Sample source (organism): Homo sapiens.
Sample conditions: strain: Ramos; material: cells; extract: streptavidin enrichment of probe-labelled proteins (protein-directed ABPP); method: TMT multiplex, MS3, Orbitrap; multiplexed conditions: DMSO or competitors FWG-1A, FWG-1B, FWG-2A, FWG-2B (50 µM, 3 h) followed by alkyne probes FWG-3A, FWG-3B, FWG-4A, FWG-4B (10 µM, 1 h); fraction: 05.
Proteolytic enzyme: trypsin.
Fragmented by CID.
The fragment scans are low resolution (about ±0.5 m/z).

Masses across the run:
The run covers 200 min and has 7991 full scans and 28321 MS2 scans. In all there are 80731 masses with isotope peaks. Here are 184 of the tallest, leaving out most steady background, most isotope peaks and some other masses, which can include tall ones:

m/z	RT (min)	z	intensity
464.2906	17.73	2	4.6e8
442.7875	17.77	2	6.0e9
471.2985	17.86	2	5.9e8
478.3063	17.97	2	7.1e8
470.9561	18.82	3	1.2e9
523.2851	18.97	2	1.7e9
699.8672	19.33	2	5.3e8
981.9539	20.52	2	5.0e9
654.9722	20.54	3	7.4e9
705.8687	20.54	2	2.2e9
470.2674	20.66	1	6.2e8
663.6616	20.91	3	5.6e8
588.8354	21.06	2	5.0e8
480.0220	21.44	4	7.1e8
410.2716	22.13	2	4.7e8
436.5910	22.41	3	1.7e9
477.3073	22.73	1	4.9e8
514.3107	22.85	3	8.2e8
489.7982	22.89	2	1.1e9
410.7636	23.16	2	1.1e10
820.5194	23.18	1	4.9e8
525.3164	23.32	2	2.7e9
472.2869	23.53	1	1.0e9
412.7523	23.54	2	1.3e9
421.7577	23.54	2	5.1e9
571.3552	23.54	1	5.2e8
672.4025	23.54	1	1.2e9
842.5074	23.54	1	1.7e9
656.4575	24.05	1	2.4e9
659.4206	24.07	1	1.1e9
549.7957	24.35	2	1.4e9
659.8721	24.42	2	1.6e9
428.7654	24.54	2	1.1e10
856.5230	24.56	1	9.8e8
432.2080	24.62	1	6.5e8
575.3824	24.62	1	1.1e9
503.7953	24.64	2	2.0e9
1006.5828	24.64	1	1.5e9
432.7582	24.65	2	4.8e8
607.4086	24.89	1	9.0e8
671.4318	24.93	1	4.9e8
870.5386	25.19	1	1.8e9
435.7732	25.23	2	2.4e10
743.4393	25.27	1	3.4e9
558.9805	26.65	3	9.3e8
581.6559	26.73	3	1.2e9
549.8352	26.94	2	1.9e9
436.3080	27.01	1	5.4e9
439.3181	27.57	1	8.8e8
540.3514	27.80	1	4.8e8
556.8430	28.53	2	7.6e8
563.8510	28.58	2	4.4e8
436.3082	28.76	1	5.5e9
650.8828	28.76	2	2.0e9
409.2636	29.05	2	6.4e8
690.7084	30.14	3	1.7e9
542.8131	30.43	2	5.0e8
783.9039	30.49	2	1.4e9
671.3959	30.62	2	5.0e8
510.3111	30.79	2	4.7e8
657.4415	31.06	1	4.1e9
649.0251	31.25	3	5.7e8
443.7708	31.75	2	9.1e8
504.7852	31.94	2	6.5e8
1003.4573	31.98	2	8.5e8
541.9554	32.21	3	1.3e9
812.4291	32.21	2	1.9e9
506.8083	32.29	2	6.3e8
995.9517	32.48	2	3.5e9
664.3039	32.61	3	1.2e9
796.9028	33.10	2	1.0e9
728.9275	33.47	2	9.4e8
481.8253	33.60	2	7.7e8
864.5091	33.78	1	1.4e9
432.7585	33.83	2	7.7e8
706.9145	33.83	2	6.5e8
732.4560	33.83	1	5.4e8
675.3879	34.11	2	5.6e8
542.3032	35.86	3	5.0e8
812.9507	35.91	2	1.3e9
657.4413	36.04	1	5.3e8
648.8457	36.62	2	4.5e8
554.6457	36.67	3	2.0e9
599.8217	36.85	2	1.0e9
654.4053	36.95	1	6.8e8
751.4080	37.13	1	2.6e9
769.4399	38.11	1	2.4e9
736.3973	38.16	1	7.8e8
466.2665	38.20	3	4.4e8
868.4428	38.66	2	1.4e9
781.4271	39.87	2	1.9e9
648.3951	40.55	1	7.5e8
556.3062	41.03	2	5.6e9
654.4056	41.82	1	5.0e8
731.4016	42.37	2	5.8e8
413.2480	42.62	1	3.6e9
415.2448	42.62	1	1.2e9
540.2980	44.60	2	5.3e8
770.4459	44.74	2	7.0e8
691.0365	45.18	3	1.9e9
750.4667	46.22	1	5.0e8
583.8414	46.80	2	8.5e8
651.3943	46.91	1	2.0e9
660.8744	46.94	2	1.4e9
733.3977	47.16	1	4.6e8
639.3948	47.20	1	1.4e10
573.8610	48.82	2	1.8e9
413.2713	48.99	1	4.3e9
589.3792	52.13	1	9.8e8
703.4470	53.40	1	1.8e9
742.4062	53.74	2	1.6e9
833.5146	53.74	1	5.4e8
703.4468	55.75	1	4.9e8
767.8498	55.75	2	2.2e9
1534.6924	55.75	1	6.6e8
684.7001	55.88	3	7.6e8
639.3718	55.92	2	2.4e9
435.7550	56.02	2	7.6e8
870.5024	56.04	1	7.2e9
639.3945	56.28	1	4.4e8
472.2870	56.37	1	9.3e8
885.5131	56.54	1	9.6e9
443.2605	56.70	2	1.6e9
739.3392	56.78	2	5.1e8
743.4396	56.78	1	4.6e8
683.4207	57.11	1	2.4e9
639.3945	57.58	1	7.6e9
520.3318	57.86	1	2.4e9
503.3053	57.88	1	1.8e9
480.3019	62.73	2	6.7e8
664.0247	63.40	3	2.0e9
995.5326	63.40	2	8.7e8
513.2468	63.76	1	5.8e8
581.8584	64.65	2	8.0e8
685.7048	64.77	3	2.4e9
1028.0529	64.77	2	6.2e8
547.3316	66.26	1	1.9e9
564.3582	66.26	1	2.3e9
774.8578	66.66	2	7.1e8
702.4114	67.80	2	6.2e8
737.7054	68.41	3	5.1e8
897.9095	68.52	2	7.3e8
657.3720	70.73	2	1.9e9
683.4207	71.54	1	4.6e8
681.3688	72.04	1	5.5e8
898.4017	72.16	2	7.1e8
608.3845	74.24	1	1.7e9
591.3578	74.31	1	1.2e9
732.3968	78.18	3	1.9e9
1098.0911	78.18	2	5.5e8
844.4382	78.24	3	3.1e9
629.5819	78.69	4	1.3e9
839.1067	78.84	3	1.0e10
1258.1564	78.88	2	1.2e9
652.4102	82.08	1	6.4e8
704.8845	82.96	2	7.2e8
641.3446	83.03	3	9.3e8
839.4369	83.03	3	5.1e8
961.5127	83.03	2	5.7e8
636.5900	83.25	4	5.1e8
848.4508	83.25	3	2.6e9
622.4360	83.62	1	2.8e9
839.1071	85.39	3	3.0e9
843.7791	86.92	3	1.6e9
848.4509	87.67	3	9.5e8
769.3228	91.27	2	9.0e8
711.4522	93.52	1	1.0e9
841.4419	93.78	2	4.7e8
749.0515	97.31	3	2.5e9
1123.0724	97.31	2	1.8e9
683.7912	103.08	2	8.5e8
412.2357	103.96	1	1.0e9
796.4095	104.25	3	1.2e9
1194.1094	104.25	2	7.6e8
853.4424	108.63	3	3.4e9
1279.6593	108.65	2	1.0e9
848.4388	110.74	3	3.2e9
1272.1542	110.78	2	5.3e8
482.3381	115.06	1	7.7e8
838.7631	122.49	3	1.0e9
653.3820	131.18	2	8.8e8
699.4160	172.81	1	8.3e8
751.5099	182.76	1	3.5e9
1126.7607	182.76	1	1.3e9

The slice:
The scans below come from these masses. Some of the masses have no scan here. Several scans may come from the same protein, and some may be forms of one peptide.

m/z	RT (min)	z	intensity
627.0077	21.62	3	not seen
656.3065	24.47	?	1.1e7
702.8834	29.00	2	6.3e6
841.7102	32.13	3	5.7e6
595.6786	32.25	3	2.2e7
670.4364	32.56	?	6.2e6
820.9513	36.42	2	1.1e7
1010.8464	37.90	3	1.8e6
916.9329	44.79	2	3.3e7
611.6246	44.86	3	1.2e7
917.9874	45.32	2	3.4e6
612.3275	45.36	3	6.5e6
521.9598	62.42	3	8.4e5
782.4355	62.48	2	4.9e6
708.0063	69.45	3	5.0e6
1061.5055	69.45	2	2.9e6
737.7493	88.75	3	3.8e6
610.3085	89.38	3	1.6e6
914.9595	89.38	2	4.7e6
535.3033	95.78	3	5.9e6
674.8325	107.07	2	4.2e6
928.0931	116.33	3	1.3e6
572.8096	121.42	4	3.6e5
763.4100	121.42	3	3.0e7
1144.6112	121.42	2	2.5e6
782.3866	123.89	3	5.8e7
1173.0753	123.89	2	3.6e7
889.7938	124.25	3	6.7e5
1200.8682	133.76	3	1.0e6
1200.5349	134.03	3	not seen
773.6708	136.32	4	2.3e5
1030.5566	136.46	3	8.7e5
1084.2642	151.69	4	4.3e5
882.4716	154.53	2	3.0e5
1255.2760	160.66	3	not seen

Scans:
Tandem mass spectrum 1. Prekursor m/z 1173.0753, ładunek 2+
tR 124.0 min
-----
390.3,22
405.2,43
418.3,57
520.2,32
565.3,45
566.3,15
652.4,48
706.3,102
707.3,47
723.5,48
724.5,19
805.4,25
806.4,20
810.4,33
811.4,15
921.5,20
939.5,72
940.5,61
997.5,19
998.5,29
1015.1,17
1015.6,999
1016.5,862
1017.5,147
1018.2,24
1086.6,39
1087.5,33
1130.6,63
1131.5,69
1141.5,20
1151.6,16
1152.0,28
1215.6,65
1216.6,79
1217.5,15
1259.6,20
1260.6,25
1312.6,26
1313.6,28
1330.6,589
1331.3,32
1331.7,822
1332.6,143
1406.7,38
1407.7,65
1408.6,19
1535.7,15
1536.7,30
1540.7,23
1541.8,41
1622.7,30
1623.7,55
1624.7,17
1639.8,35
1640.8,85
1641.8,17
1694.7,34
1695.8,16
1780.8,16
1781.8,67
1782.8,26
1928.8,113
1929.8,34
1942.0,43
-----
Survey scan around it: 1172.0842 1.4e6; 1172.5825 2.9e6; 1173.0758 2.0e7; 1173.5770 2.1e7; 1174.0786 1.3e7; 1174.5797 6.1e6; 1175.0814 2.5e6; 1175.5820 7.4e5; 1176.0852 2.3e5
Fragment assignments:
- 390.3: a1
- 405.2: y3
- 418.3: b1
- 520.2: y4
- 565.3: b2
- 566.3: b2 13C
- 652.4: b3
- 706.3: y6
- 707.3: y6 13C
- 723.5: b4
- 724.5: b4 13C
- 805.4: y7
- 810.4: b5
- 811.4: b5 13C
- 921.5: b6-H2O
- 939.5: b6
- 997.5: y9-H2O
- 998.5: y9-NH3
- 1015.6: y9
- 1086.6: b7
- 1087.5: b7 13C
- 1130.6: y10
- 1215.6: b8
- 1259.6: y11
- 1312.6: b9-H2O
- 1313.6: b9-NH3
- 1330.6: b9
- 1406.7: y12
- 1535.7: y13
- 1540.7: b11
- 1622.7: y14
- 1639.8: b12
- 1780.8: y16
Proposed sequence: (+304.21)-LFSASEFEDPLVGEDTER, 99%

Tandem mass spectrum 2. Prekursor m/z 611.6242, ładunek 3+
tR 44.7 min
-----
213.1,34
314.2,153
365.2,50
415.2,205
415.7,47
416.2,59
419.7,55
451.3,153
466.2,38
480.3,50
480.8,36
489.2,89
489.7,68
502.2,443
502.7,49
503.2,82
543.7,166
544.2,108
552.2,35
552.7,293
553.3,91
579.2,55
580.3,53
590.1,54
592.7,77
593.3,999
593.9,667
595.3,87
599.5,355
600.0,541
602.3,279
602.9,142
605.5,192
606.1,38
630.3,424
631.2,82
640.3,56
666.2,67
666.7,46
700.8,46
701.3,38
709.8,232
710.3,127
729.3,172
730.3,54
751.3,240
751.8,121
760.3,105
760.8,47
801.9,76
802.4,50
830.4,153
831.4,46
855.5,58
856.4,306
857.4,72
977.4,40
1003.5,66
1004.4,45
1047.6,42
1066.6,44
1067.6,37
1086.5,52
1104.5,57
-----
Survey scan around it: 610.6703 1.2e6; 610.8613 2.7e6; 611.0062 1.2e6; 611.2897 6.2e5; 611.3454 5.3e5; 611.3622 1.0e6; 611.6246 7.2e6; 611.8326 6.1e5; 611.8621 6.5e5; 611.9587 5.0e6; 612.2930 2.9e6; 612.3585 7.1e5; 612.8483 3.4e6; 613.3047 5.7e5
Fragment assignments:
- 213.1: y2
- 314.2: y3
- 365.2: y7²⁺
- 415.2: y4
- 415.7: y8²⁺
- 480.3: y9-H2O²⁺
- 489.2: y9²⁺
- 502.2: y5
- 543.7: b7-H2O²⁺
- 552.7: b7²⁺
- 593.3: b8-H2O²⁺
- 602.3: b8²⁺
- 630.3: y6
- 631.2: y6 13C
- 640.3: b3
- 700.8: b10-H2O²⁺
- 709.8: b10²⁺
- 729.3: y7
- 730.3: y7 13C
- 751.3: b11-H2O²⁺
- 760.3: b11²⁺
- 801.9: b12-H2O²⁺
- 830.4: y8
- 831.4: y8 13C
- 856.4: b5
- 857.4: b5 13C
- 977.4: y9
- 1003.5: b6
- 1004.4: b6 13C
- 1086.5: b7-H2O
- 1104.5: b7
Proposed sequence: (+304.21)-YGDSEFTVQSTTGH, 99%

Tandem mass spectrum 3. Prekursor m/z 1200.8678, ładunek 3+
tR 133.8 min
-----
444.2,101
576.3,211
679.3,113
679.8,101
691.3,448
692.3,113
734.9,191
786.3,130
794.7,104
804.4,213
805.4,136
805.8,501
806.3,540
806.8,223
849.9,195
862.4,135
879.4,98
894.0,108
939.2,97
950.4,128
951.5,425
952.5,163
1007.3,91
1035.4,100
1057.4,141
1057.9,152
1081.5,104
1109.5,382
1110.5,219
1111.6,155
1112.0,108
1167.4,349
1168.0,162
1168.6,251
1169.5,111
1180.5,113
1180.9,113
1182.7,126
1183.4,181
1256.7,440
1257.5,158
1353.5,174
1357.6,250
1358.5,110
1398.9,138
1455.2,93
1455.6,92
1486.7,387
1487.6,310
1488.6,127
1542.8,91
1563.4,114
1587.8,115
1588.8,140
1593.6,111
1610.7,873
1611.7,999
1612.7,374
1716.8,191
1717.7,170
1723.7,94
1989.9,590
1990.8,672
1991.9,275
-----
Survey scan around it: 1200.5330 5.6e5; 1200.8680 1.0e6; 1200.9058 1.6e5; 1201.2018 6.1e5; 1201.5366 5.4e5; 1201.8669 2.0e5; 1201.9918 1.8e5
Fragment assignments:
- 576.3: y4
- 679.3: b9²⁺
- 691.3: y5
- 692.3: y5 13C
- 804.4: y6
- 805.4: y6 13C
- 806.3: y13²⁺
- 862.4: y14²⁺
- 879.4: b5
- 939.2: b13²⁺
- 951.5: y7
- 952.5: y7 13C
- 1007.3: y16²⁺
- 1057.9: y17²⁺
- 1109.5: b7
- 1110.5: b7 13C
- 1167.4: y9
- 1256.7: b8
- 1257.5: b8 13C
- 1353.5: y11
- 1357.6: b9
- 1358.5: b9 13C
- 1398.9: b21²⁺
- 1455.2: b22²⁺
- 1486.7: b10
- 1487.6: b10 13C
- 1563.4: b24²⁺
- 1587.8: b11
- 1588.8: b11 13C
- 1610.7: y13
- 1611.7: y13 13C
- 1716.8: b12
- 1717.7: b12 13C
- 1723.7: y14
- 1989.9: b14
- 1990.8: b14 13C
Proposed sequence: (+304.21)-LVSDC(+57.02)TEFTETEC(+57.02)LPC(+57.02)GESEFLDTWNR via the M+1 peak, 99%

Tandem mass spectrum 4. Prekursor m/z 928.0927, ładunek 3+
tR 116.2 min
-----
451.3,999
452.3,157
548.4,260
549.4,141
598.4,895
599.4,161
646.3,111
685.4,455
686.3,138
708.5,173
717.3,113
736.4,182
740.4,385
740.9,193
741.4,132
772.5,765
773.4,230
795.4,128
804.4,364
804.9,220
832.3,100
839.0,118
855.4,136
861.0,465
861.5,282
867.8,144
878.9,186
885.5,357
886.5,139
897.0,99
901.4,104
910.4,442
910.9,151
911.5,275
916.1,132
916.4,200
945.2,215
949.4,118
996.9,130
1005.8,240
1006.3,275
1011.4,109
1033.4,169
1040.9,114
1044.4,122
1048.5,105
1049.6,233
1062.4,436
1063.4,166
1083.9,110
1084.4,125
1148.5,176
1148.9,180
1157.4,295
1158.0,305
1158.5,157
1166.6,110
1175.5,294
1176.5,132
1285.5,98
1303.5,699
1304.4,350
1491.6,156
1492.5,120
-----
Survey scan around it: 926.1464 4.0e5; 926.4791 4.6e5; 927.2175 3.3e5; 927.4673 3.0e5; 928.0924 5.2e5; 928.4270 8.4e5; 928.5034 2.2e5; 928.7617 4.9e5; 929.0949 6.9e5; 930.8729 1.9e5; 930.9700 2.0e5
Fragment assignments:
- 451.3: y1
- 452.3: y1 13C
- 598.4: y2
- 599.4: y2 13C
- 646.3: y8²⁺
- 685.4: y3
- 686.3: y3 13C
- 717.3: b6
- 740.4: y10²⁺
- 772.5: y4
- 773.4: y4 13C
- 804.4: y11²⁺
- 832.3: b7
- 861.0: y12²⁺
- 867.8: b15²⁺
- 885.5: y5
- 886.5: y5 13C
- 949.4: b16²⁺
- 1005.8: b17²⁺
- 1033.4: y15²⁺
- 1044.4: b9-H2O
- 1048.5: y6
- 1049.6: b18²⁺
- 1062.4: b9
- 1063.4: b9 13C
- 1148.5: y17²⁺
- 1166.6: b20²⁺
- 1175.5: b10
- 1176.5: b10 13C
- 1285.5: b11-H2O
- 1303.5: b11
- 1304.4: b11 13C
- 1491.6: b13
- 1492.5: b13 13C
Proposed sequence: NQDETEDTELQGMNEYLSSFK(+304.21), 99%

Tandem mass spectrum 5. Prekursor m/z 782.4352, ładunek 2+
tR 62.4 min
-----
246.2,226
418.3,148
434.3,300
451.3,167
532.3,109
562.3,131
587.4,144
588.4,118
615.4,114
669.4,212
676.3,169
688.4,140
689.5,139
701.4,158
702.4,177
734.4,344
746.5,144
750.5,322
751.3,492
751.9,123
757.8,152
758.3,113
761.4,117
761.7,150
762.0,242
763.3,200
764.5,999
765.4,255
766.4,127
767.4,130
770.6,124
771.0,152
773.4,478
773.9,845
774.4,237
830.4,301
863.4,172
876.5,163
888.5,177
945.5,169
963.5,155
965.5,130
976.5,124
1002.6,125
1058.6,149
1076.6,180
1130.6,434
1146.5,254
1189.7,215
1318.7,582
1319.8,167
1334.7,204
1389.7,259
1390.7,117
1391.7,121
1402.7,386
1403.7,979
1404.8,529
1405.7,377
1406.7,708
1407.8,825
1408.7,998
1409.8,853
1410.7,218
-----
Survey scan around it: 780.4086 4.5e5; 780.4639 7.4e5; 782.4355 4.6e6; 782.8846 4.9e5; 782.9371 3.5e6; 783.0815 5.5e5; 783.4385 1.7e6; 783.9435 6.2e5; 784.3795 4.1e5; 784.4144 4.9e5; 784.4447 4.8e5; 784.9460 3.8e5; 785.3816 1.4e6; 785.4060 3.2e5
Fragment assignments:
- 246.2: y2
- 434.3: b1
- 562.3: b2
- 676.3: b3
- 688.4: y6
- 746.5: b4-NH3
- 763.3: b4
- 773.4: precursor-H2O²⁺
- 876.5: b5
- 888.5: y8
- 945.5: b6-H2O
- 963.5: b6
- 1002.6: y9
- 1058.6: b7-H2O
- 1076.6: b7
- 1130.6: y10
- 1189.7: b8
- 1318.7: b9
- 1319.8: b9 13C
- 1389.7: b10
- 1390.7: b10 13C
Proposed sequence: (+304.21)-EQNSLSLLEAR, 99%

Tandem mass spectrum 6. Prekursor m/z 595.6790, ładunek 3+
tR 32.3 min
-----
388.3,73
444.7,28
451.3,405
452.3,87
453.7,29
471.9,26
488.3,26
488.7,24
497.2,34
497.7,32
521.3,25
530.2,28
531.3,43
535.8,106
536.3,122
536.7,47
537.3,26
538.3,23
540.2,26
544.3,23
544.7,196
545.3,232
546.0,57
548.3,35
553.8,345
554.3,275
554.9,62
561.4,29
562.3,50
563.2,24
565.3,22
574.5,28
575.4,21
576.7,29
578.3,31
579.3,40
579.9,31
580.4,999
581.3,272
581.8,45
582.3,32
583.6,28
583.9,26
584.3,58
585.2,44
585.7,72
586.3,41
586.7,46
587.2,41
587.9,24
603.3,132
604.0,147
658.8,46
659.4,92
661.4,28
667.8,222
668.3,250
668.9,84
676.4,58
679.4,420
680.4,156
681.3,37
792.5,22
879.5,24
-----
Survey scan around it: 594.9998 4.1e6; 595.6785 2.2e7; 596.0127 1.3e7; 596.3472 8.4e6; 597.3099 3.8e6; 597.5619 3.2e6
Fragment assignments:
- 451.3: y1
- 544.7: b7-H2O²⁺
- 553.8: b7²⁺
- 562.3: y2-H2O
- 563.2: y2-H2O 13C
- 580.4: y2
- 603.3: b8²⁺ or y8²⁺
- 661.4: y3-H2O
- 668.3: b9²⁺
- 679.4: y3
- 680.4: y3 13C
- 792.5: y4
Proposed sequence: (+304.21)-M(+15.99)EEIGILVEK(+304.21), 99%

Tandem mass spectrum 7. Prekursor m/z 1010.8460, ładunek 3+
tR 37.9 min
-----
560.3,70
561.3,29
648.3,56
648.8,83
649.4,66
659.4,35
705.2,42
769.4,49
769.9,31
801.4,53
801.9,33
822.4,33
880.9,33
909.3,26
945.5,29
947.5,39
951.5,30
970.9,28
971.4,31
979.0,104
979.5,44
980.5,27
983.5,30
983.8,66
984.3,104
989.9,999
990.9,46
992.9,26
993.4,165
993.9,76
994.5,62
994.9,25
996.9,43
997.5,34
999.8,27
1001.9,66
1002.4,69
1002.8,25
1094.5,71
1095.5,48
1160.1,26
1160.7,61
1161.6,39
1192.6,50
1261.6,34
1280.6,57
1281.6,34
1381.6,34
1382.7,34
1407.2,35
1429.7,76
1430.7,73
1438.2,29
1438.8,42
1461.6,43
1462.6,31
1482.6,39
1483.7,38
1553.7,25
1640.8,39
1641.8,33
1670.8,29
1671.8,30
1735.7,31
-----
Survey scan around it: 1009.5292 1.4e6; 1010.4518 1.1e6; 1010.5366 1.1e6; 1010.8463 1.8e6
Fragment assignments:
- 648.3: b3
- 648.8: b6²⁺
- 659.4: y5
- 945.5: y8
- 1160.7: y11
- 1161.6: y11 13C
- 1261.6: y12
- 1429.7: y14
- 1430.7: y14 13C
Proposed sequence: (+304.21)-NNDK(+304.21)TDTGM(+15.99)PATGSAGTQEELLR, 85%

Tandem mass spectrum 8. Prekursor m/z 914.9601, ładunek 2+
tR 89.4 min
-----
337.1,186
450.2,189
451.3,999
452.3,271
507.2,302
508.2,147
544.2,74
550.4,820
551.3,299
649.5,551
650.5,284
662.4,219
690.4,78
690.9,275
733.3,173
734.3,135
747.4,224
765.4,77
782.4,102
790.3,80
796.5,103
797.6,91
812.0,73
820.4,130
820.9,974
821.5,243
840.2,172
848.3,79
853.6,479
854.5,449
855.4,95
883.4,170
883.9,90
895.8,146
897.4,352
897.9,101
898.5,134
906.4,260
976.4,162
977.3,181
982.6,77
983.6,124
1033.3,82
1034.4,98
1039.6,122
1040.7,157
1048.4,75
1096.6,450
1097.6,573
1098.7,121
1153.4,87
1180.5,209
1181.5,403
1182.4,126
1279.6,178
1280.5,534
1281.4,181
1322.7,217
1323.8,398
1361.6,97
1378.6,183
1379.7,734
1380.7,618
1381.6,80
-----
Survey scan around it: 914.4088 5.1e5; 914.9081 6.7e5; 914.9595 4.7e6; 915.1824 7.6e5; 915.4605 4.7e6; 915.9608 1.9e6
Fragment assignments:
- 337.1: b2
- 450.2: b3
- 451.3: y1
- 452.3: y1 13C
- 507.2: b4
- 550.4: y2
- 551.3: y2 13C
- 649.5: y3
- 650.5: y3 13C
- 690.4: y11²⁺
- 733.3: b6
- 790.3: b7
- 796.5: y4
- 820.9: y13²⁺
- 853.6: y5
- 976.4: b9
- 982.6: y6
- 1033.3: b10
- 1039.6: y7
- 1096.6: y8
- 1180.5: b11
- 1279.6: b12
- 1322.7: y10
- 1378.6: b13
- 1379.7: y11
- 1380.7: y11 13C
Proposed sequence: (+42.01)-M(+15.99)M(+15.99)LGPEGGEGFVVK(+304.21), 99%

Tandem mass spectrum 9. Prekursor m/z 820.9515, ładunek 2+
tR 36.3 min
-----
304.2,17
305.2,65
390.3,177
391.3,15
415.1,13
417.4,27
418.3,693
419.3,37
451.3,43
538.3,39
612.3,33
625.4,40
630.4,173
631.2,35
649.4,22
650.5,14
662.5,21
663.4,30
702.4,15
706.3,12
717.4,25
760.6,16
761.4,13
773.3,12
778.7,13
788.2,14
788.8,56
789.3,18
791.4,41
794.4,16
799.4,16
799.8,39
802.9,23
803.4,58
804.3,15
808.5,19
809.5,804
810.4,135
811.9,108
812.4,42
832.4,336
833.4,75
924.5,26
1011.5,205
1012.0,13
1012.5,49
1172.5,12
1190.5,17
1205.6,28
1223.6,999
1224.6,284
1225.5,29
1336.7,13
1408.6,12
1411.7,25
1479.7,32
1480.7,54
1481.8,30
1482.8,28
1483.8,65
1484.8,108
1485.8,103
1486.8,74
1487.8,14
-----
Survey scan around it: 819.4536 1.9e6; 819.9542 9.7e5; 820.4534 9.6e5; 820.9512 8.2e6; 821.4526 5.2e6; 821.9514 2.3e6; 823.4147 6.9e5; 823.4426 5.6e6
Fragment assignments:
- 390.3: a1
- 418.3: b1
- 419.3: b1 13C
- 451.3: y1
- 538.3: y2
- 625.4: y3
- 630.4: b3
- 631.2: b3 13C
- 717.4: b4
- 791.4: y5-H2O
- 809.5: y5
- 810.4: y5 13C
- 811.9: precursor-H2O²⁺
- 832.4: b5
- 833.4: b5 13C
- 924.5: y6
- 1011.5: y7
- 1205.6: y9-H2O
- 1223.6: y9
- 1224.6: y9 13C
Proposed sequence: (+304.21)-IPDSDPSSSK(+304.21), 99%

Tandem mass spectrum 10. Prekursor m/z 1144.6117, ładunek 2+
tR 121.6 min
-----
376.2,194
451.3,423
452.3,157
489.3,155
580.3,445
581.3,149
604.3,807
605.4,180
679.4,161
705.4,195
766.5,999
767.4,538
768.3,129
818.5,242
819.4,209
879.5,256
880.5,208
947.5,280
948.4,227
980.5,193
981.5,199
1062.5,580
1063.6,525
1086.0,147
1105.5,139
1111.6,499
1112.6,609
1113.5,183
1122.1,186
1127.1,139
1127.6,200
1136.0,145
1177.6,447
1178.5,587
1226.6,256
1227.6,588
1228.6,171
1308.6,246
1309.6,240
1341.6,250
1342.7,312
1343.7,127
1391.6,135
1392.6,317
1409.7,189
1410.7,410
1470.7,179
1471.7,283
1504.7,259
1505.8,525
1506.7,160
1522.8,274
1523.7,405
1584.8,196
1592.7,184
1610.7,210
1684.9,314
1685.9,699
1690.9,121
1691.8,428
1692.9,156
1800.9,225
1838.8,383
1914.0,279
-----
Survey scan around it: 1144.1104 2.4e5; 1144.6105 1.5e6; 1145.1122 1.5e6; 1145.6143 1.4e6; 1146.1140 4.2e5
Fragment assignments:
- 376.2: b1
- 451.3: y1
- 452.3: y1 13C
- 489.3: b2
- 580.3: y2
- 581.3: y2 13C
- 604.3: b3
- 605.4: b3 13C
- 679.4: y3
- 705.4: b4
- 766.5: y4
- 767.4: y4 13C
- 818.5: b5
- 879.5: y5
- 947.5: b6
- 980.5: y6
- 1062.5: b7
- 1111.6: y7
- 1177.6: b8
- 1226.6: y8
- 1308.6: b9
- 1309.6: b9 13C
- 1341.6: y9
- 1391.6: b10-H2O
- 1409.7: b10
- 1470.7: y10
- 1504.7: b11-H2O
- 1522.8: b11
- 1684.9: y12
- 1690.9: b13-H2O
Proposed sequence: (+304.21)-ALDTLEDDMTISVEK(+304.21), 99%

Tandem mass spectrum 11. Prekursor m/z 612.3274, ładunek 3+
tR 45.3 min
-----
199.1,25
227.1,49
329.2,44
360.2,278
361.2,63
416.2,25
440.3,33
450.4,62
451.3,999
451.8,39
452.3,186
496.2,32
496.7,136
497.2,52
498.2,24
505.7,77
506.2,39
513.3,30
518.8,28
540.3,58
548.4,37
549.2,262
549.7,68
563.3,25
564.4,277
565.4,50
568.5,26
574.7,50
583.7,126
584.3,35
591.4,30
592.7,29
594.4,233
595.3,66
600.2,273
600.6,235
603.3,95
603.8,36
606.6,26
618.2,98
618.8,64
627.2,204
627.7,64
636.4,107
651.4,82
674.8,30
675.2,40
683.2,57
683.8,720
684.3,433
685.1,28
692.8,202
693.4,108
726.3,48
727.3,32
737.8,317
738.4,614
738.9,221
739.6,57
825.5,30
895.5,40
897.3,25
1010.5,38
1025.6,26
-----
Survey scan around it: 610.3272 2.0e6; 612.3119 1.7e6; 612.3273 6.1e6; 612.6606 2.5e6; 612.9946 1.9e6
Fragment assignments:
- 451.3: y1
- 496.7: b6-H2O²⁺
- 513.3: y7²⁺
- 549.2: b7²⁺ or b2-H2O
- 564.4: y2
- 565.4: y2 13C
- 583.7: b8-H2O²⁺
- 627.2: b9-H2O²⁺
- 636.4: b9²⁺
- 651.4: y3
- 692.8: b10²⁺ or y10²⁺
- 738.4: y4
- 825.5: y5
- 897.3: b5
- 1010.5: b6
- 1025.6: y7
Proposed sequence: (+304.21)-M(+15.99)DQDSLSSSLK(+304.21), 99%

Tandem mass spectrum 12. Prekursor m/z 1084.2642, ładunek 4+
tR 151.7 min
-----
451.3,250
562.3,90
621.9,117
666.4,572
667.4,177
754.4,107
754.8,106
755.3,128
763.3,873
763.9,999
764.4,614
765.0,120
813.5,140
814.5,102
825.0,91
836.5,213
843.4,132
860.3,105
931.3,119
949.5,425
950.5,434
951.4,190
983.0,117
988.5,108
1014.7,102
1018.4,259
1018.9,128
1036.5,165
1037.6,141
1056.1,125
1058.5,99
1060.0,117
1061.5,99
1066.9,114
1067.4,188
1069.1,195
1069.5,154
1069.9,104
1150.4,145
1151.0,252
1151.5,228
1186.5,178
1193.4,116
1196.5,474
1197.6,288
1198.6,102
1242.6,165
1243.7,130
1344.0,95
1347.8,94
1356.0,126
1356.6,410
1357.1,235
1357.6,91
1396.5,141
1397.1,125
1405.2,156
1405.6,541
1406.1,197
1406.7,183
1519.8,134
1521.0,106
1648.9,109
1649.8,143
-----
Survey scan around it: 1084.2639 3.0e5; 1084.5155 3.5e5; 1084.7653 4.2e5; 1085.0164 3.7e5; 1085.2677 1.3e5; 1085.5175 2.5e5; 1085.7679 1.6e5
Fragment assignments:
- 451.3: y1
- 562.3: y2-NH3
- 621.9: y8²⁺
- 666.4: y3
- 667.4: y3 13C
- 763.9: y11²⁺
- 836.5: y5
- 949.5: b6
- 950.5: y6
- 951.4: y6 13C
- 1018.4: b16²⁺ or b7-H2O
- 1036.5: b7
- 1061.5: y7-H2O
- 1069.1: y16²⁺
- 1151.0: y17²⁺
- 1186.5: y18²⁺
- 1196.5: b8
- 1197.6: b8 13C
- 1242.6: y8
- 1243.7: y8 13C
- 1344.0: y21²⁺
- 1356.6: b22-H3PO4²⁺
- 1405.6: b22²⁺
- 1519.8: b11
- 1521.0: b11 13C
- 1648.9: b12
- 1649.8: y26²⁺
Proposed sequence: (+304.21)-TLDSDISC(+57.02)PLLESDLAYS(+79.97)DDDVPSVYENGLSQK(+304.21), 50% / (+304.21)-TLDSDISC(+57.02)PLLES(+79.97)DLAYSDDDVPSVYENGLSQK(+304.21), 20% / (+304.21)-TLDSDISC(+57.02)PLLESDLAYSDDDVPS(+79.97)VYENGLSQK(+304.21), 10% / (+304.21)-TLDSDISC(+57.02)PLLESDLAY(+79.97)SDDDVPSVYENGLSQK(+304.21), 5%
These differ only in where the modification sits.

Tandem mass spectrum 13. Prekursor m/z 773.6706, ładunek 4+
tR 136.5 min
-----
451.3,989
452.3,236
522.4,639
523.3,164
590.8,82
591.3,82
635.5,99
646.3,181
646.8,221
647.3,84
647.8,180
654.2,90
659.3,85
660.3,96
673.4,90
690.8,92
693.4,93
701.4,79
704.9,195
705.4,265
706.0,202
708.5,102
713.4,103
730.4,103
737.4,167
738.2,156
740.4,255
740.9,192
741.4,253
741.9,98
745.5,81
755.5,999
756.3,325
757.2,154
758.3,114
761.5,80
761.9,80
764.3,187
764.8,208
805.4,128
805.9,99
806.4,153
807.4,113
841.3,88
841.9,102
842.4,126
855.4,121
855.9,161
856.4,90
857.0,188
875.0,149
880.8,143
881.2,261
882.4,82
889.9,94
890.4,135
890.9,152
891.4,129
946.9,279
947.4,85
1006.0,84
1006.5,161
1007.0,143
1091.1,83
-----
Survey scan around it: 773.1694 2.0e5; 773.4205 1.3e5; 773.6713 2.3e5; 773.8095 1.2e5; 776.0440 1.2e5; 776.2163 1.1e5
Fragment assignments:
- 451.3: y1
- 452.3: y1 13C
- 522.4: y2
- 523.3: y2 13C
- 635.5: y3
- 693.4: b4
- 740.4: b12²⁺
- 764.3: y4
- 805.9: y12²⁺
- 1006.0: b17²⁺
Proposed sequence: (+304.21)-TTEGITSDSLVAETSITSVEELAK(+304.21) via the M+2 peak, 99%

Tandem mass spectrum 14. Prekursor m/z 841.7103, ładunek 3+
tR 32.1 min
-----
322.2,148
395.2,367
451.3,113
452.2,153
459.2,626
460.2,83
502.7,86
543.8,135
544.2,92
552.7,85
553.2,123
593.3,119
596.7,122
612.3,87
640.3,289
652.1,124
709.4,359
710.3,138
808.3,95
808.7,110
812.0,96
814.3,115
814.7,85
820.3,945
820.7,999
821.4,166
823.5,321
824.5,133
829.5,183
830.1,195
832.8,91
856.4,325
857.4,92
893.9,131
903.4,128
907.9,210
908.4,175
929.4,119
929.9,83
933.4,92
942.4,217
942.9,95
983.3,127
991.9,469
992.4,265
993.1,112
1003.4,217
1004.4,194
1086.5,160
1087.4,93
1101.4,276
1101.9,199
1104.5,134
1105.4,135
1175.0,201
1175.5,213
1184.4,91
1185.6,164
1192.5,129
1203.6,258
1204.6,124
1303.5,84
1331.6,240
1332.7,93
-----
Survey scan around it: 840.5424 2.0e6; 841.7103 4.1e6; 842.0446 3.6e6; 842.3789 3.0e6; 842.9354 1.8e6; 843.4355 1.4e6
Relative to scan 2, this peptide measures about 690.26 Da heavier. Shared peaks include that scan's b3, b5, b6 and b7. Shifted by that mass: that scan's y2 to 903.4 (y7 here), y3 to 1004.4 (y8 here), y4 to 1105.4 (y9 here), y5 to 1192.5 (y10 here).
Fragment assignments:
- 322.2: y2
- 452.2: y7²⁺
- 459.2: y3
- 460.2: y3 13C
- 553.2: y9²⁺
- 596.7: y10²⁺
- 612.3: a3
- 640.3: b3
- 709.4: y5 or b4-H2O
- 856.4: b5
- 857.4: b5 13C
- 903.4: y7
- 907.9: b14²⁺
- 942.4: y16²⁺
- 983.3: b15²⁺
- 1003.4: b6
- 1004.4: y8
- 1086.5: b7-H2O
- 1087.4: b7-H2O 13C
- 1101.4: b17²⁺
- 1104.5: b7
- 1105.4: y9
- 1175.0: b18²⁺
- 1185.6: b8-H2O
- 1192.5: y10
- 1203.6: b8
- 1204.6: b8 13C
- 1303.5: y11-NH3
- 1331.6: b9
- 1332.7: b9 13C
Proposed sequence: (+304.21)-YGDSEFTVQSTTGHC(+47.98)VHM(+15.99)R, 90%

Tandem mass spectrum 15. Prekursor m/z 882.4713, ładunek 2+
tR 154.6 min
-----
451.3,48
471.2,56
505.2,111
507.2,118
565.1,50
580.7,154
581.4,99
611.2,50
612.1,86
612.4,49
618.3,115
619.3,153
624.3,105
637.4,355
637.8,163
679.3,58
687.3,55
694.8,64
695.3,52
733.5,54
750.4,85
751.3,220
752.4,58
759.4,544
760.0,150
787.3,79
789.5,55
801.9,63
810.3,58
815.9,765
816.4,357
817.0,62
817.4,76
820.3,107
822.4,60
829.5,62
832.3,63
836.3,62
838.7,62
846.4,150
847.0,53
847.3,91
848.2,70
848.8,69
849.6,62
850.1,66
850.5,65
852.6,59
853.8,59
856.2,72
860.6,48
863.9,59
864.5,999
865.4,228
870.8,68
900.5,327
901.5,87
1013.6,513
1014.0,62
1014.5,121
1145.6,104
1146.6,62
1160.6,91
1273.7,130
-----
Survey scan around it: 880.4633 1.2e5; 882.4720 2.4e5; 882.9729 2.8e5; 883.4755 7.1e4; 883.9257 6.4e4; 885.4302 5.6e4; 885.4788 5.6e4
Fragment assignments:
- 619.3: b3
- 751.3: y6
- 752.4: y6 13C
- 759.4: a5
- 787.3: b5
- 846.4: y7-H2O
- 864.5: y7
- 865.4: y7 13C
- 900.5: b6
- 901.5: b6 13C
- 1013.6: b7
- 1145.6: y10
- 1146.6: y10 13C
- 1160.6: b8
- 1273.7: b9
Proposed sequence: (+304.21)-ENAPAIIFIDEID, 99%

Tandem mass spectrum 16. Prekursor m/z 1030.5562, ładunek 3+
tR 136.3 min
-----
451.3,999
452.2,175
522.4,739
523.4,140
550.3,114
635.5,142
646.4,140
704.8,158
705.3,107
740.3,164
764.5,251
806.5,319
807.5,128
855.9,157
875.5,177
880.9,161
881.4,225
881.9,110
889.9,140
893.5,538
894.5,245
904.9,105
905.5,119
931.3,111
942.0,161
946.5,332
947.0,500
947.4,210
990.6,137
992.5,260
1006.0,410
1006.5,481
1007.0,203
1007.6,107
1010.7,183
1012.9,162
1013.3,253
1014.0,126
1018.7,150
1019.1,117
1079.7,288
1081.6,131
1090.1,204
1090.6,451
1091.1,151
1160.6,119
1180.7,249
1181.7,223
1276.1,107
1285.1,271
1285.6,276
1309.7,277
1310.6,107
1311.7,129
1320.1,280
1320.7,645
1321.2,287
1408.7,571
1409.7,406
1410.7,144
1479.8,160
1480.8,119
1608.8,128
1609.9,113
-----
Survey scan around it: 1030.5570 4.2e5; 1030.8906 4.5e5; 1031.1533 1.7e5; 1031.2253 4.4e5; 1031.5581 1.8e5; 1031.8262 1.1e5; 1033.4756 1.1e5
Fragment assignments:
- 451.3: y1
- 452.2: y1 13C
- 522.4: y2
- 523.4: y2 13C
- 635.5: y3
- 740.3: b12²⁺
- 764.5: y4
- 806.5: b5
- 807.5: b5 13C
- 855.9: b14²⁺
- 875.5: y5-H2O
- 889.9: b15-H2O²⁺
- 893.5: y5
- 894.5: y5 13C
- 946.5: b16-H2O²⁺
- 992.5: y6
- 1006.5: b17²⁺
- 1079.7: y7
- 1081.6: a8
- 1090.1: b19-H2O²⁺
- 1180.7: y8
- 1181.7: y8 13C
- 1309.7: b10
- 1310.6: b10 13C
- 1320.7: b23²⁺
- 1408.7: b11
- 1409.7: b11 13C
- 1479.8: b12
- 1480.8: b12 13C
- 1608.8: b13
- 1609.9: b13 13C
Proposed sequence: (+304.21)-TTEGITSDSLVAETSITSVEELAK(+304.21), 99%

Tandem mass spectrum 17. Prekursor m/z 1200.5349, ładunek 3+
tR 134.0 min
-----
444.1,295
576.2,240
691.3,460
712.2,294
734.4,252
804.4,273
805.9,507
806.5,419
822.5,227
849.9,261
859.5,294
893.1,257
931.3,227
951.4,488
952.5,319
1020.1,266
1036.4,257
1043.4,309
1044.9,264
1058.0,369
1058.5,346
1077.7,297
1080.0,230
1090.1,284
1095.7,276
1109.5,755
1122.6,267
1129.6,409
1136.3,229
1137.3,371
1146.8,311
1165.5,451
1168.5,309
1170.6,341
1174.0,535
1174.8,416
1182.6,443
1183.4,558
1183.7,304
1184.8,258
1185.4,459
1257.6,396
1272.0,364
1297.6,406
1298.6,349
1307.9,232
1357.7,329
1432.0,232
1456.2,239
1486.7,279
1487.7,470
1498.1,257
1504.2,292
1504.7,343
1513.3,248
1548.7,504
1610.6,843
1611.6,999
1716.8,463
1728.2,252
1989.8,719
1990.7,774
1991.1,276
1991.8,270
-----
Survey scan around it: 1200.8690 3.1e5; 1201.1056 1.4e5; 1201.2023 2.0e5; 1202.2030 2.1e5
Fragment assignments:
- 576.2: y4
- 691.3: y5
- 804.4: y6
- 805.9: y13²⁺
- 951.4: y7
- 952.5: y7 13C
- 1109.5: b7
- 1357.7: b9
- 1432.0: y23-H2O²⁺
- 1486.7: b10
- 1610.6: y13
- 1611.6: y13 13C
- 1716.8: b12
- 1989.8: b14
- 1990.7: b14 13C
Proposed sequence: (+304.21)-LVSDC(+57.02)TEFTETEC(+57.02)LPC(+57.02)GESEFLDTWNR, 90%

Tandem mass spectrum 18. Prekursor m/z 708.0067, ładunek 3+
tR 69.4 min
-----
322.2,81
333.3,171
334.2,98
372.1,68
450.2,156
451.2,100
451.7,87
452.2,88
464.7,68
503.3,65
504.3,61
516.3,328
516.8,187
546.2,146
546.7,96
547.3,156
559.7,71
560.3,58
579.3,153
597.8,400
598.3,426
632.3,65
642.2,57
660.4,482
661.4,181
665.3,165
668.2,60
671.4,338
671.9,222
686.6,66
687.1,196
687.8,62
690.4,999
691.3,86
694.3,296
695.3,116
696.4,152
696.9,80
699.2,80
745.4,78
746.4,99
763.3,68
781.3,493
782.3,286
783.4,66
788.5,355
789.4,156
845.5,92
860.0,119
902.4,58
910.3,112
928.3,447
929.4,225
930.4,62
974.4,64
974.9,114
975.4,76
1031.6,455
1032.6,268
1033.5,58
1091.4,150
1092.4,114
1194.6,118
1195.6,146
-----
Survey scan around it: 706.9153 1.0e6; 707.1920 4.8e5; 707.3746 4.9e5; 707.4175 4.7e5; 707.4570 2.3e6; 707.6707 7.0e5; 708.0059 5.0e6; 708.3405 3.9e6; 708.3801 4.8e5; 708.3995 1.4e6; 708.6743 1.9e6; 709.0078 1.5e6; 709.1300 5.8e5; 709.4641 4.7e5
Fragment assignments:
- 322.2: y2
- 450.2: y3
- 464.7: y7²⁺
- 516.3: b7²⁺
- 546.2: y8²⁺
- 547.3: b2
- 579.3: y4
- 598.3: b8²⁺
- 660.4: b3
- 661.4: b3 13C
- 668.2: y11²⁺
- 671.4: b9²⁺
- 694.3: y5
- 695.3: y5 13C
- 781.3: y6
- 782.3: y6 13C
- 788.5: b4 or y13²⁺
- 845.5: b5
- 902.4: b6
- 910.3: y7-H2O
- 928.3: y7
- 929.4: y7 13C
- 974.9: b14²⁺
- 1031.6: b7
- 1032.6: b7 13C
- 1091.4: y8
- 1092.4: y8 13C
- 1194.6: b8
Proposed sequence: (+304.21)-ELIQGGEYFSDEQM(+15.99)R, 99%

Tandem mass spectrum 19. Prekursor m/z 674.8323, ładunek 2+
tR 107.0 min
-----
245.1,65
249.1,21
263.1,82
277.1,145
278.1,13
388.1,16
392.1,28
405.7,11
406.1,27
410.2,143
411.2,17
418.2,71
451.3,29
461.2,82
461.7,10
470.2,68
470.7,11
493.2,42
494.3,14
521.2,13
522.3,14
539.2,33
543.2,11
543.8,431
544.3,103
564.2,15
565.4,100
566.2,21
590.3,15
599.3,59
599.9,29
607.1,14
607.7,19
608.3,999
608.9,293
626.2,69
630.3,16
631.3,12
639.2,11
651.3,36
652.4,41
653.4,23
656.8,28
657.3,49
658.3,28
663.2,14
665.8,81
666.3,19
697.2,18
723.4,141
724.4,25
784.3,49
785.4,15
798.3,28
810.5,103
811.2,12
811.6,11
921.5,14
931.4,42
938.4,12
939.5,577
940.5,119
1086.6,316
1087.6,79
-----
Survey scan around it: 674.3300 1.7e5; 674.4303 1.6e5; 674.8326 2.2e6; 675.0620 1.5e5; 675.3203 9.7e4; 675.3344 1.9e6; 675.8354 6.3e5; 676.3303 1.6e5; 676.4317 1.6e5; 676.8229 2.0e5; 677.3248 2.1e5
Compared with scan 1, the neutral mass is about 996.49 Da lighter. The peaks in common include scan 1's b1, b2, b3, b4, b5, b6 and b7. Shifted by that mass: scan 1's y11 to 263.1 (y2 here), y12 to 410.2 (y3 here), y13 to 539.2 (y4 here), y14 to 626.2 (y5 here), y16 to 784.3 (y7 here).
Fragment assignments:
- 245.1: y2-H2O
- 263.1: y2
- 392.1: y3-H2O
- 410.2: y3
- 411.2: y3 13C
- 418.2: b1
- 539.2: y4
- 565.4: b2
- 566.2: b2 13C
- 626.2: y5
- 652.4: b3
- 653.4: b3 13C
- 665.8: precursor-H2O²⁺
- 723.4: b4
- 724.4: b4 13C
- 784.3: y7
- 785.4: y7 13C
- 810.5: b5
- 931.4: y8
- 939.5: b6
- 940.5: b6 13C
- 1086.6: b7
- 1087.6: b7 13C
Proposed sequence: (+304.21)-LFSASEFED, 99%

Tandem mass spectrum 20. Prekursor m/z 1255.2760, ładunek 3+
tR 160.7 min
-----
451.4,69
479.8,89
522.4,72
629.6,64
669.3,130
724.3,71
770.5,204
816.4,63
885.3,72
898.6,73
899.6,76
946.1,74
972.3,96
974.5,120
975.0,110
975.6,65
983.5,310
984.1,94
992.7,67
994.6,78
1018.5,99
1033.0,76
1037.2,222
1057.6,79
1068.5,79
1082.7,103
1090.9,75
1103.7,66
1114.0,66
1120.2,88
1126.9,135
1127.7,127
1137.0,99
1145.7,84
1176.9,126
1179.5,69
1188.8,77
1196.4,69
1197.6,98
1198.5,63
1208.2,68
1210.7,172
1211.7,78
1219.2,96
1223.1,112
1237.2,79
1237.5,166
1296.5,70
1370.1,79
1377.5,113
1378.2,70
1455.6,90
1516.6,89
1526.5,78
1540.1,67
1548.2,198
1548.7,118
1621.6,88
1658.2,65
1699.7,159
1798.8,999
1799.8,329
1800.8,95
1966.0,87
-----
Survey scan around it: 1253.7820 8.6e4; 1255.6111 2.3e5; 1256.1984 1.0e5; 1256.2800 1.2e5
Fragment assignments:
- 451.4: y1
- 522.4: y2
- 669.3: y3
- 770.5: y4
- 898.6: y5
- 974.5: y15-H2O²⁺
- 983.5: y15²⁺
- 994.6: y6-NH3
- 1033.0: y16²⁺
- 1068.5: b7
- 1082.7: y7
- 1179.5: b8-H2O
- 1197.6: b8
- 1198.5: b8 13C
- 1210.7: y8
- 1211.7: y8 13C
- 1377.5: b22²⁺
- 1455.6: b10
- 1548.2: b25²⁺
- 1621.6: b26²⁺
- 1699.7: b12
- 1798.8: b13
- 1799.8: b13 13C
- 1966.0: y15
Proposed sequence: (+304.21)-ESPFSSEEEEEDVPLDSDVEQALQTFAK(+304.21), 99%

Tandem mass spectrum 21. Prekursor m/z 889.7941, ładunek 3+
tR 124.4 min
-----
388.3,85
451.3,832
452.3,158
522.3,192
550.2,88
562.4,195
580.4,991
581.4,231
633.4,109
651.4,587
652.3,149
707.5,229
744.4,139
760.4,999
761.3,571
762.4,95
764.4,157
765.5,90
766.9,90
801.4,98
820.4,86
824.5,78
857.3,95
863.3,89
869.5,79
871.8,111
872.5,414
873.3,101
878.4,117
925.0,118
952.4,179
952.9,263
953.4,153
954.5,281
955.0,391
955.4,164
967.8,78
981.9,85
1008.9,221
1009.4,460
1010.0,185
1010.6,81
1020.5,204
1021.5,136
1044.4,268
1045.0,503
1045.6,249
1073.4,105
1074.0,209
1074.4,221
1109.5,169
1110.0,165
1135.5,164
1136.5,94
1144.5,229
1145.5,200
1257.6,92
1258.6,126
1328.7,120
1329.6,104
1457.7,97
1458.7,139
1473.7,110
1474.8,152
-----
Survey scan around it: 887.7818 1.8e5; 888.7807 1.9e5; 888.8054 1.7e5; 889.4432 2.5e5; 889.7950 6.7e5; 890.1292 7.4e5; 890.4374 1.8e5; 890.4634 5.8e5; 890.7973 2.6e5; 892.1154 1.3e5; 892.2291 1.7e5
Fragment assignments:
- 451.3: y1
- 452.3: y1 13C
- 550.2: b5
- 562.4: y2-H2O
- 580.4: y2
- 581.4: y2 13C
- 633.4: y3-H2O
- 651.4: y3
- 652.3: y3 13C
- 760.4: b7
- 761.3: b7 13C
- 764.4: y4
- 765.5: y4 13C
- 766.9: y11²⁺
- 824.5: y12²⁺
- 857.3: b8
- 952.9: b17²⁺
- 955.0: y14²⁺
- 1009.4: b18²⁺
- 1020.5: b9
- 1021.5: b9 13C
- 1044.4: b19²⁺
- 1135.5: b10
- 1136.5: b10 13C
- 1473.7: b13
Proposed sequence: TYLGDPIPYDPQITAEELAEK(+304.21), 99%

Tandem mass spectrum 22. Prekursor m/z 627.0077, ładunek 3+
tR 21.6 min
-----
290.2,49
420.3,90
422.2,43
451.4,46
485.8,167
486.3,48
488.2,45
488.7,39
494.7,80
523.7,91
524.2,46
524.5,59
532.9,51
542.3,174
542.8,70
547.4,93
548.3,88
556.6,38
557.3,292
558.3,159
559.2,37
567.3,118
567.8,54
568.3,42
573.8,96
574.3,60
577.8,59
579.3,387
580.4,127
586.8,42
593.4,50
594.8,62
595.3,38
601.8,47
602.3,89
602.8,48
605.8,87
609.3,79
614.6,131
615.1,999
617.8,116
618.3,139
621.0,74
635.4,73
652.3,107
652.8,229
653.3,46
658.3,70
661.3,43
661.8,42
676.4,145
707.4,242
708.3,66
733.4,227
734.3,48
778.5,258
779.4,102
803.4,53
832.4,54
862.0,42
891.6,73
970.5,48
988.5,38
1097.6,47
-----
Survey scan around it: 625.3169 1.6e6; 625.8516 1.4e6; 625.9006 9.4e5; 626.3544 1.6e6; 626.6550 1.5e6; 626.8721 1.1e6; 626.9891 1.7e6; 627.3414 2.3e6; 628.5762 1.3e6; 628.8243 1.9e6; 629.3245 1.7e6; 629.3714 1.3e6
Fragment assignments:
- 290.2: y5²⁺
- 420.3: b1
- 485.8: b7-H2O²⁺
- 494.7: b7²⁺
- 542.3: b8-H2O²⁺
- 573.8: y11²⁺
- 579.3: y5
- 580.4: y5 13C
- 586.8: b9²⁺
- 602.3: y12²⁺
- 676.4: b3
- 707.4: y6
- 708.3: y6 13C
- 733.4: b4
- 734.3: b4 13C
- 778.5: y7
- 779.4: y7 13C
- 803.4: b13²⁺
- 891.6: y8
- 988.5: b7
Proposed sequence: (+304.21)-DQQGPGTLAQPAHVR, 99%

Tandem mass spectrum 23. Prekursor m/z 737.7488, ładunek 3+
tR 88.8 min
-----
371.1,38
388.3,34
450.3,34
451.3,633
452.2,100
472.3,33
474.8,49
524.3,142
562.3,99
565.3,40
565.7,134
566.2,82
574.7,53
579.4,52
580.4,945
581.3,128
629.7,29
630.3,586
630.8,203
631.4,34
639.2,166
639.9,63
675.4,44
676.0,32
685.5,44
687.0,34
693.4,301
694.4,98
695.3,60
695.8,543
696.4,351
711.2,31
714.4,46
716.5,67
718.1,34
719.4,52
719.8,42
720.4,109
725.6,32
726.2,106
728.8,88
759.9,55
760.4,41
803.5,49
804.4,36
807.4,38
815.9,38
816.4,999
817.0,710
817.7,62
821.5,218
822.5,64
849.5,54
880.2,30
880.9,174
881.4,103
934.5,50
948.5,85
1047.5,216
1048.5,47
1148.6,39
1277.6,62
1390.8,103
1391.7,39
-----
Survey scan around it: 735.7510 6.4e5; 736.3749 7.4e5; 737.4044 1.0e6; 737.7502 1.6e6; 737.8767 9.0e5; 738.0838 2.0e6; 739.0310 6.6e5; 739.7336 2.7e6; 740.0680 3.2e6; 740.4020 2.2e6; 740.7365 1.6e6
Fragment assignments:
- 451.3: y1
- 452.2: y1 13C
- 524.3: b7²⁺
- 562.3: y2-H2O
- 565.7: b8-H2O²⁺
- 580.4: y2
- 581.3: y2 13C
- 630.3: b9-H2O²⁺
- 639.2: b9²⁺
- 675.4: y3-H2O
- 687.0: b10-H2O²⁺
- 693.4: y3
- 694.4: y3 13C
- 695.8: b10²⁺
- 720.4: b4
- 759.9: b11²⁺
- 803.5: y4-H2O
- 807.4: b12-H2O²⁺
- 816.4: b12²⁺
- 821.5: y4
- 822.5: y4 13C
- 849.5: b5
- 880.9: b13²⁺ or y13-H2O²⁺
- 934.5: y5
- 948.5: b6
- 1047.5: b7
- 1048.5: b7 13C
- 1148.6: b8
- 1277.6: b9
- 1390.8: b10
- 1391.7: b10 13C
Proposed sequence: (+304.21)-QSEAEVVTEIQLEK(+304.21), 99%

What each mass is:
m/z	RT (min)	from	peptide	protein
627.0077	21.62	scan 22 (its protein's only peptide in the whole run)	(+304.21)-DQQGPGTLAQPAHVR	MIIP (rests on one peptide)
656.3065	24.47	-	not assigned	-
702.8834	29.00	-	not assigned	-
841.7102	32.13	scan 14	(+304.21)-YGDSEFTVQSTTGHC(+47.98)VHM(+15.99)R	HNRNPF
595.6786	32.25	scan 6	(+304.21)-M(+15.99)EEIGILVEK(+304.21)	PSMC4
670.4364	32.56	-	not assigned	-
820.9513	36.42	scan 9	(+304.21)-IPDSDPSSSK(+304.21)	FDFT1
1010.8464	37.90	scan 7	(+304.21)-NNDK(+304.21)TDTGM(+15.99)PATGSAGTQEELLR	MICAL1
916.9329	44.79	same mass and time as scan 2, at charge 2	(+304.21)-YGDSEFTVQSTTGH	HNRNPF
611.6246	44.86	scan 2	(+304.21)-YGDSEFTVQSTTGH	HNRNPF
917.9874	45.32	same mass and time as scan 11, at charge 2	(+304.21)-M(+15.99)DQDSLSSSLK(+304.21)	FDFT1
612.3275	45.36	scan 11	(+304.21)-M(+15.99)DQDSLSSSLK(+304.21)	FDFT1
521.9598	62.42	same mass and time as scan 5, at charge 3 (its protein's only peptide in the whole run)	(+304.21)-EQNSLSLLEAR	PNISR (rests on one peptide)
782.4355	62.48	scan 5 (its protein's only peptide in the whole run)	(+304.21)-EQNSLSLLEAR	PNISR (rests on one peptide)
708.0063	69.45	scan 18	(+304.21)-ELIQGGEYFSDEQM(+15.99)R	CCDC97
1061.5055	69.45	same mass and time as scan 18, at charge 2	(+304.21)-ELIQGGEYFSDEQM(+15.99)R	CCDC97
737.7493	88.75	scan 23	(+304.21)-QSEAEVVTEIQLEK(+304.21)	MDC1
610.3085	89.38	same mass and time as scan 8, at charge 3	(+42.01)-M(+15.99)M(+15.99)LGPEGGEGFVVK(+304.21)	HNRNPF
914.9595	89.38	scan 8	(+42.01)-M(+15.99)M(+15.99)LGPEGGEGFVVK(+304.21)	HNRNPF
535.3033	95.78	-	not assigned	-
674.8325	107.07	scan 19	(+304.21)-LFSASEFED	FDFT1
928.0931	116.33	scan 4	NQDETEDTELQGMNEYLSSFK(+304.21)	CHD4
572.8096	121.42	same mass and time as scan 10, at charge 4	(+304.21)-ALDTLEDDMTISVEK(+304.21)	FDFT1
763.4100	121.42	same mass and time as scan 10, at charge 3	(+304.21)-ALDTLEDDMTISVEK(+304.21)	FDFT1
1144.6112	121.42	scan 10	(+304.21)-ALDTLEDDMTISVEK(+304.21)	FDFT1
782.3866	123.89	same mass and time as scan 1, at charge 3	(+304.21)-LFSASEFEDPLVGEDTER	FDFT1
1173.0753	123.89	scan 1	(+304.21)-LFSASEFEDPLVGEDTER	FDFT1
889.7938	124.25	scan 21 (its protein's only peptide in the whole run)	TYLGDPIPYDPQITAEELAEK(+304.21)	TMEM68 (rests on one peptide)
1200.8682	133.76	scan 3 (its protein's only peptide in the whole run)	(+304.21)-LVSDC(+57.02)TEFTETEC(+57.02)LPC(+57.02)GESEFLDTWNR via the M+1 peak	CD40 (rests on one peptide)
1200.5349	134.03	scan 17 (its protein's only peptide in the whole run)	(+304.21)-LVSDC(+57.02)TEFTETEC(+57.02)LPC(+57.02)GESEFLDTWNR	CD40 (rests on one peptide)
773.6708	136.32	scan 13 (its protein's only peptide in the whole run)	(+304.21)-TTEGITSDSLVAETSITSVEELAK(+304.21) via the M+2 peak	CKAP2L (rests on one peptide)
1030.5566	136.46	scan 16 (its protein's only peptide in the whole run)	(+304.21)-TTEGITSDSLVAETSITSVEELAK(+304.21)	CKAP2L (rests on one peptide)
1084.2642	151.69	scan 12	(+304.21)-TLDSDISC(+57.02)PLLESDLAYS(+79.97)DDDVPSVYENGLSQK(+304.21) (site uncertain)	ATAD2
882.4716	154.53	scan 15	(+304.21)-ENAPAIIFIDEID	PSMC4
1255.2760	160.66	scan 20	(+304.21)-ESPFSSEEEEEDVPLDSDVEQALQTFAK(+304.21)	MICAL1

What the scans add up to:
- Scans 1, 9, 10, 11 and 19: 5 peptides of Squalene synthase (FDFT1, P37268). These scans cover residues 31-41, 78-92, 186-203 and 349-358 of its 417 residues.
- Scans 2, 8 and 14: 3 peptides of Heterogeneous nuclear ribonucleoprotein F (HNRNPF, P52597). These scans cover residues 1-14 and 276-294 of its 415 residues.
- Scans 6 and 15: 2 peptides of 26S proteasome regulatory subunit 6B (PSMC4, P43686). These scans cover residues 1-10 and 256-268 of its 418 residues.
- Scans 7 and 20: 2 peptides of [F-actin]-monooxygenase MICAL1 (MICAL1, Q8TDZ2). These scans cover residues 494-516 and 871-898 of its 1067 residues.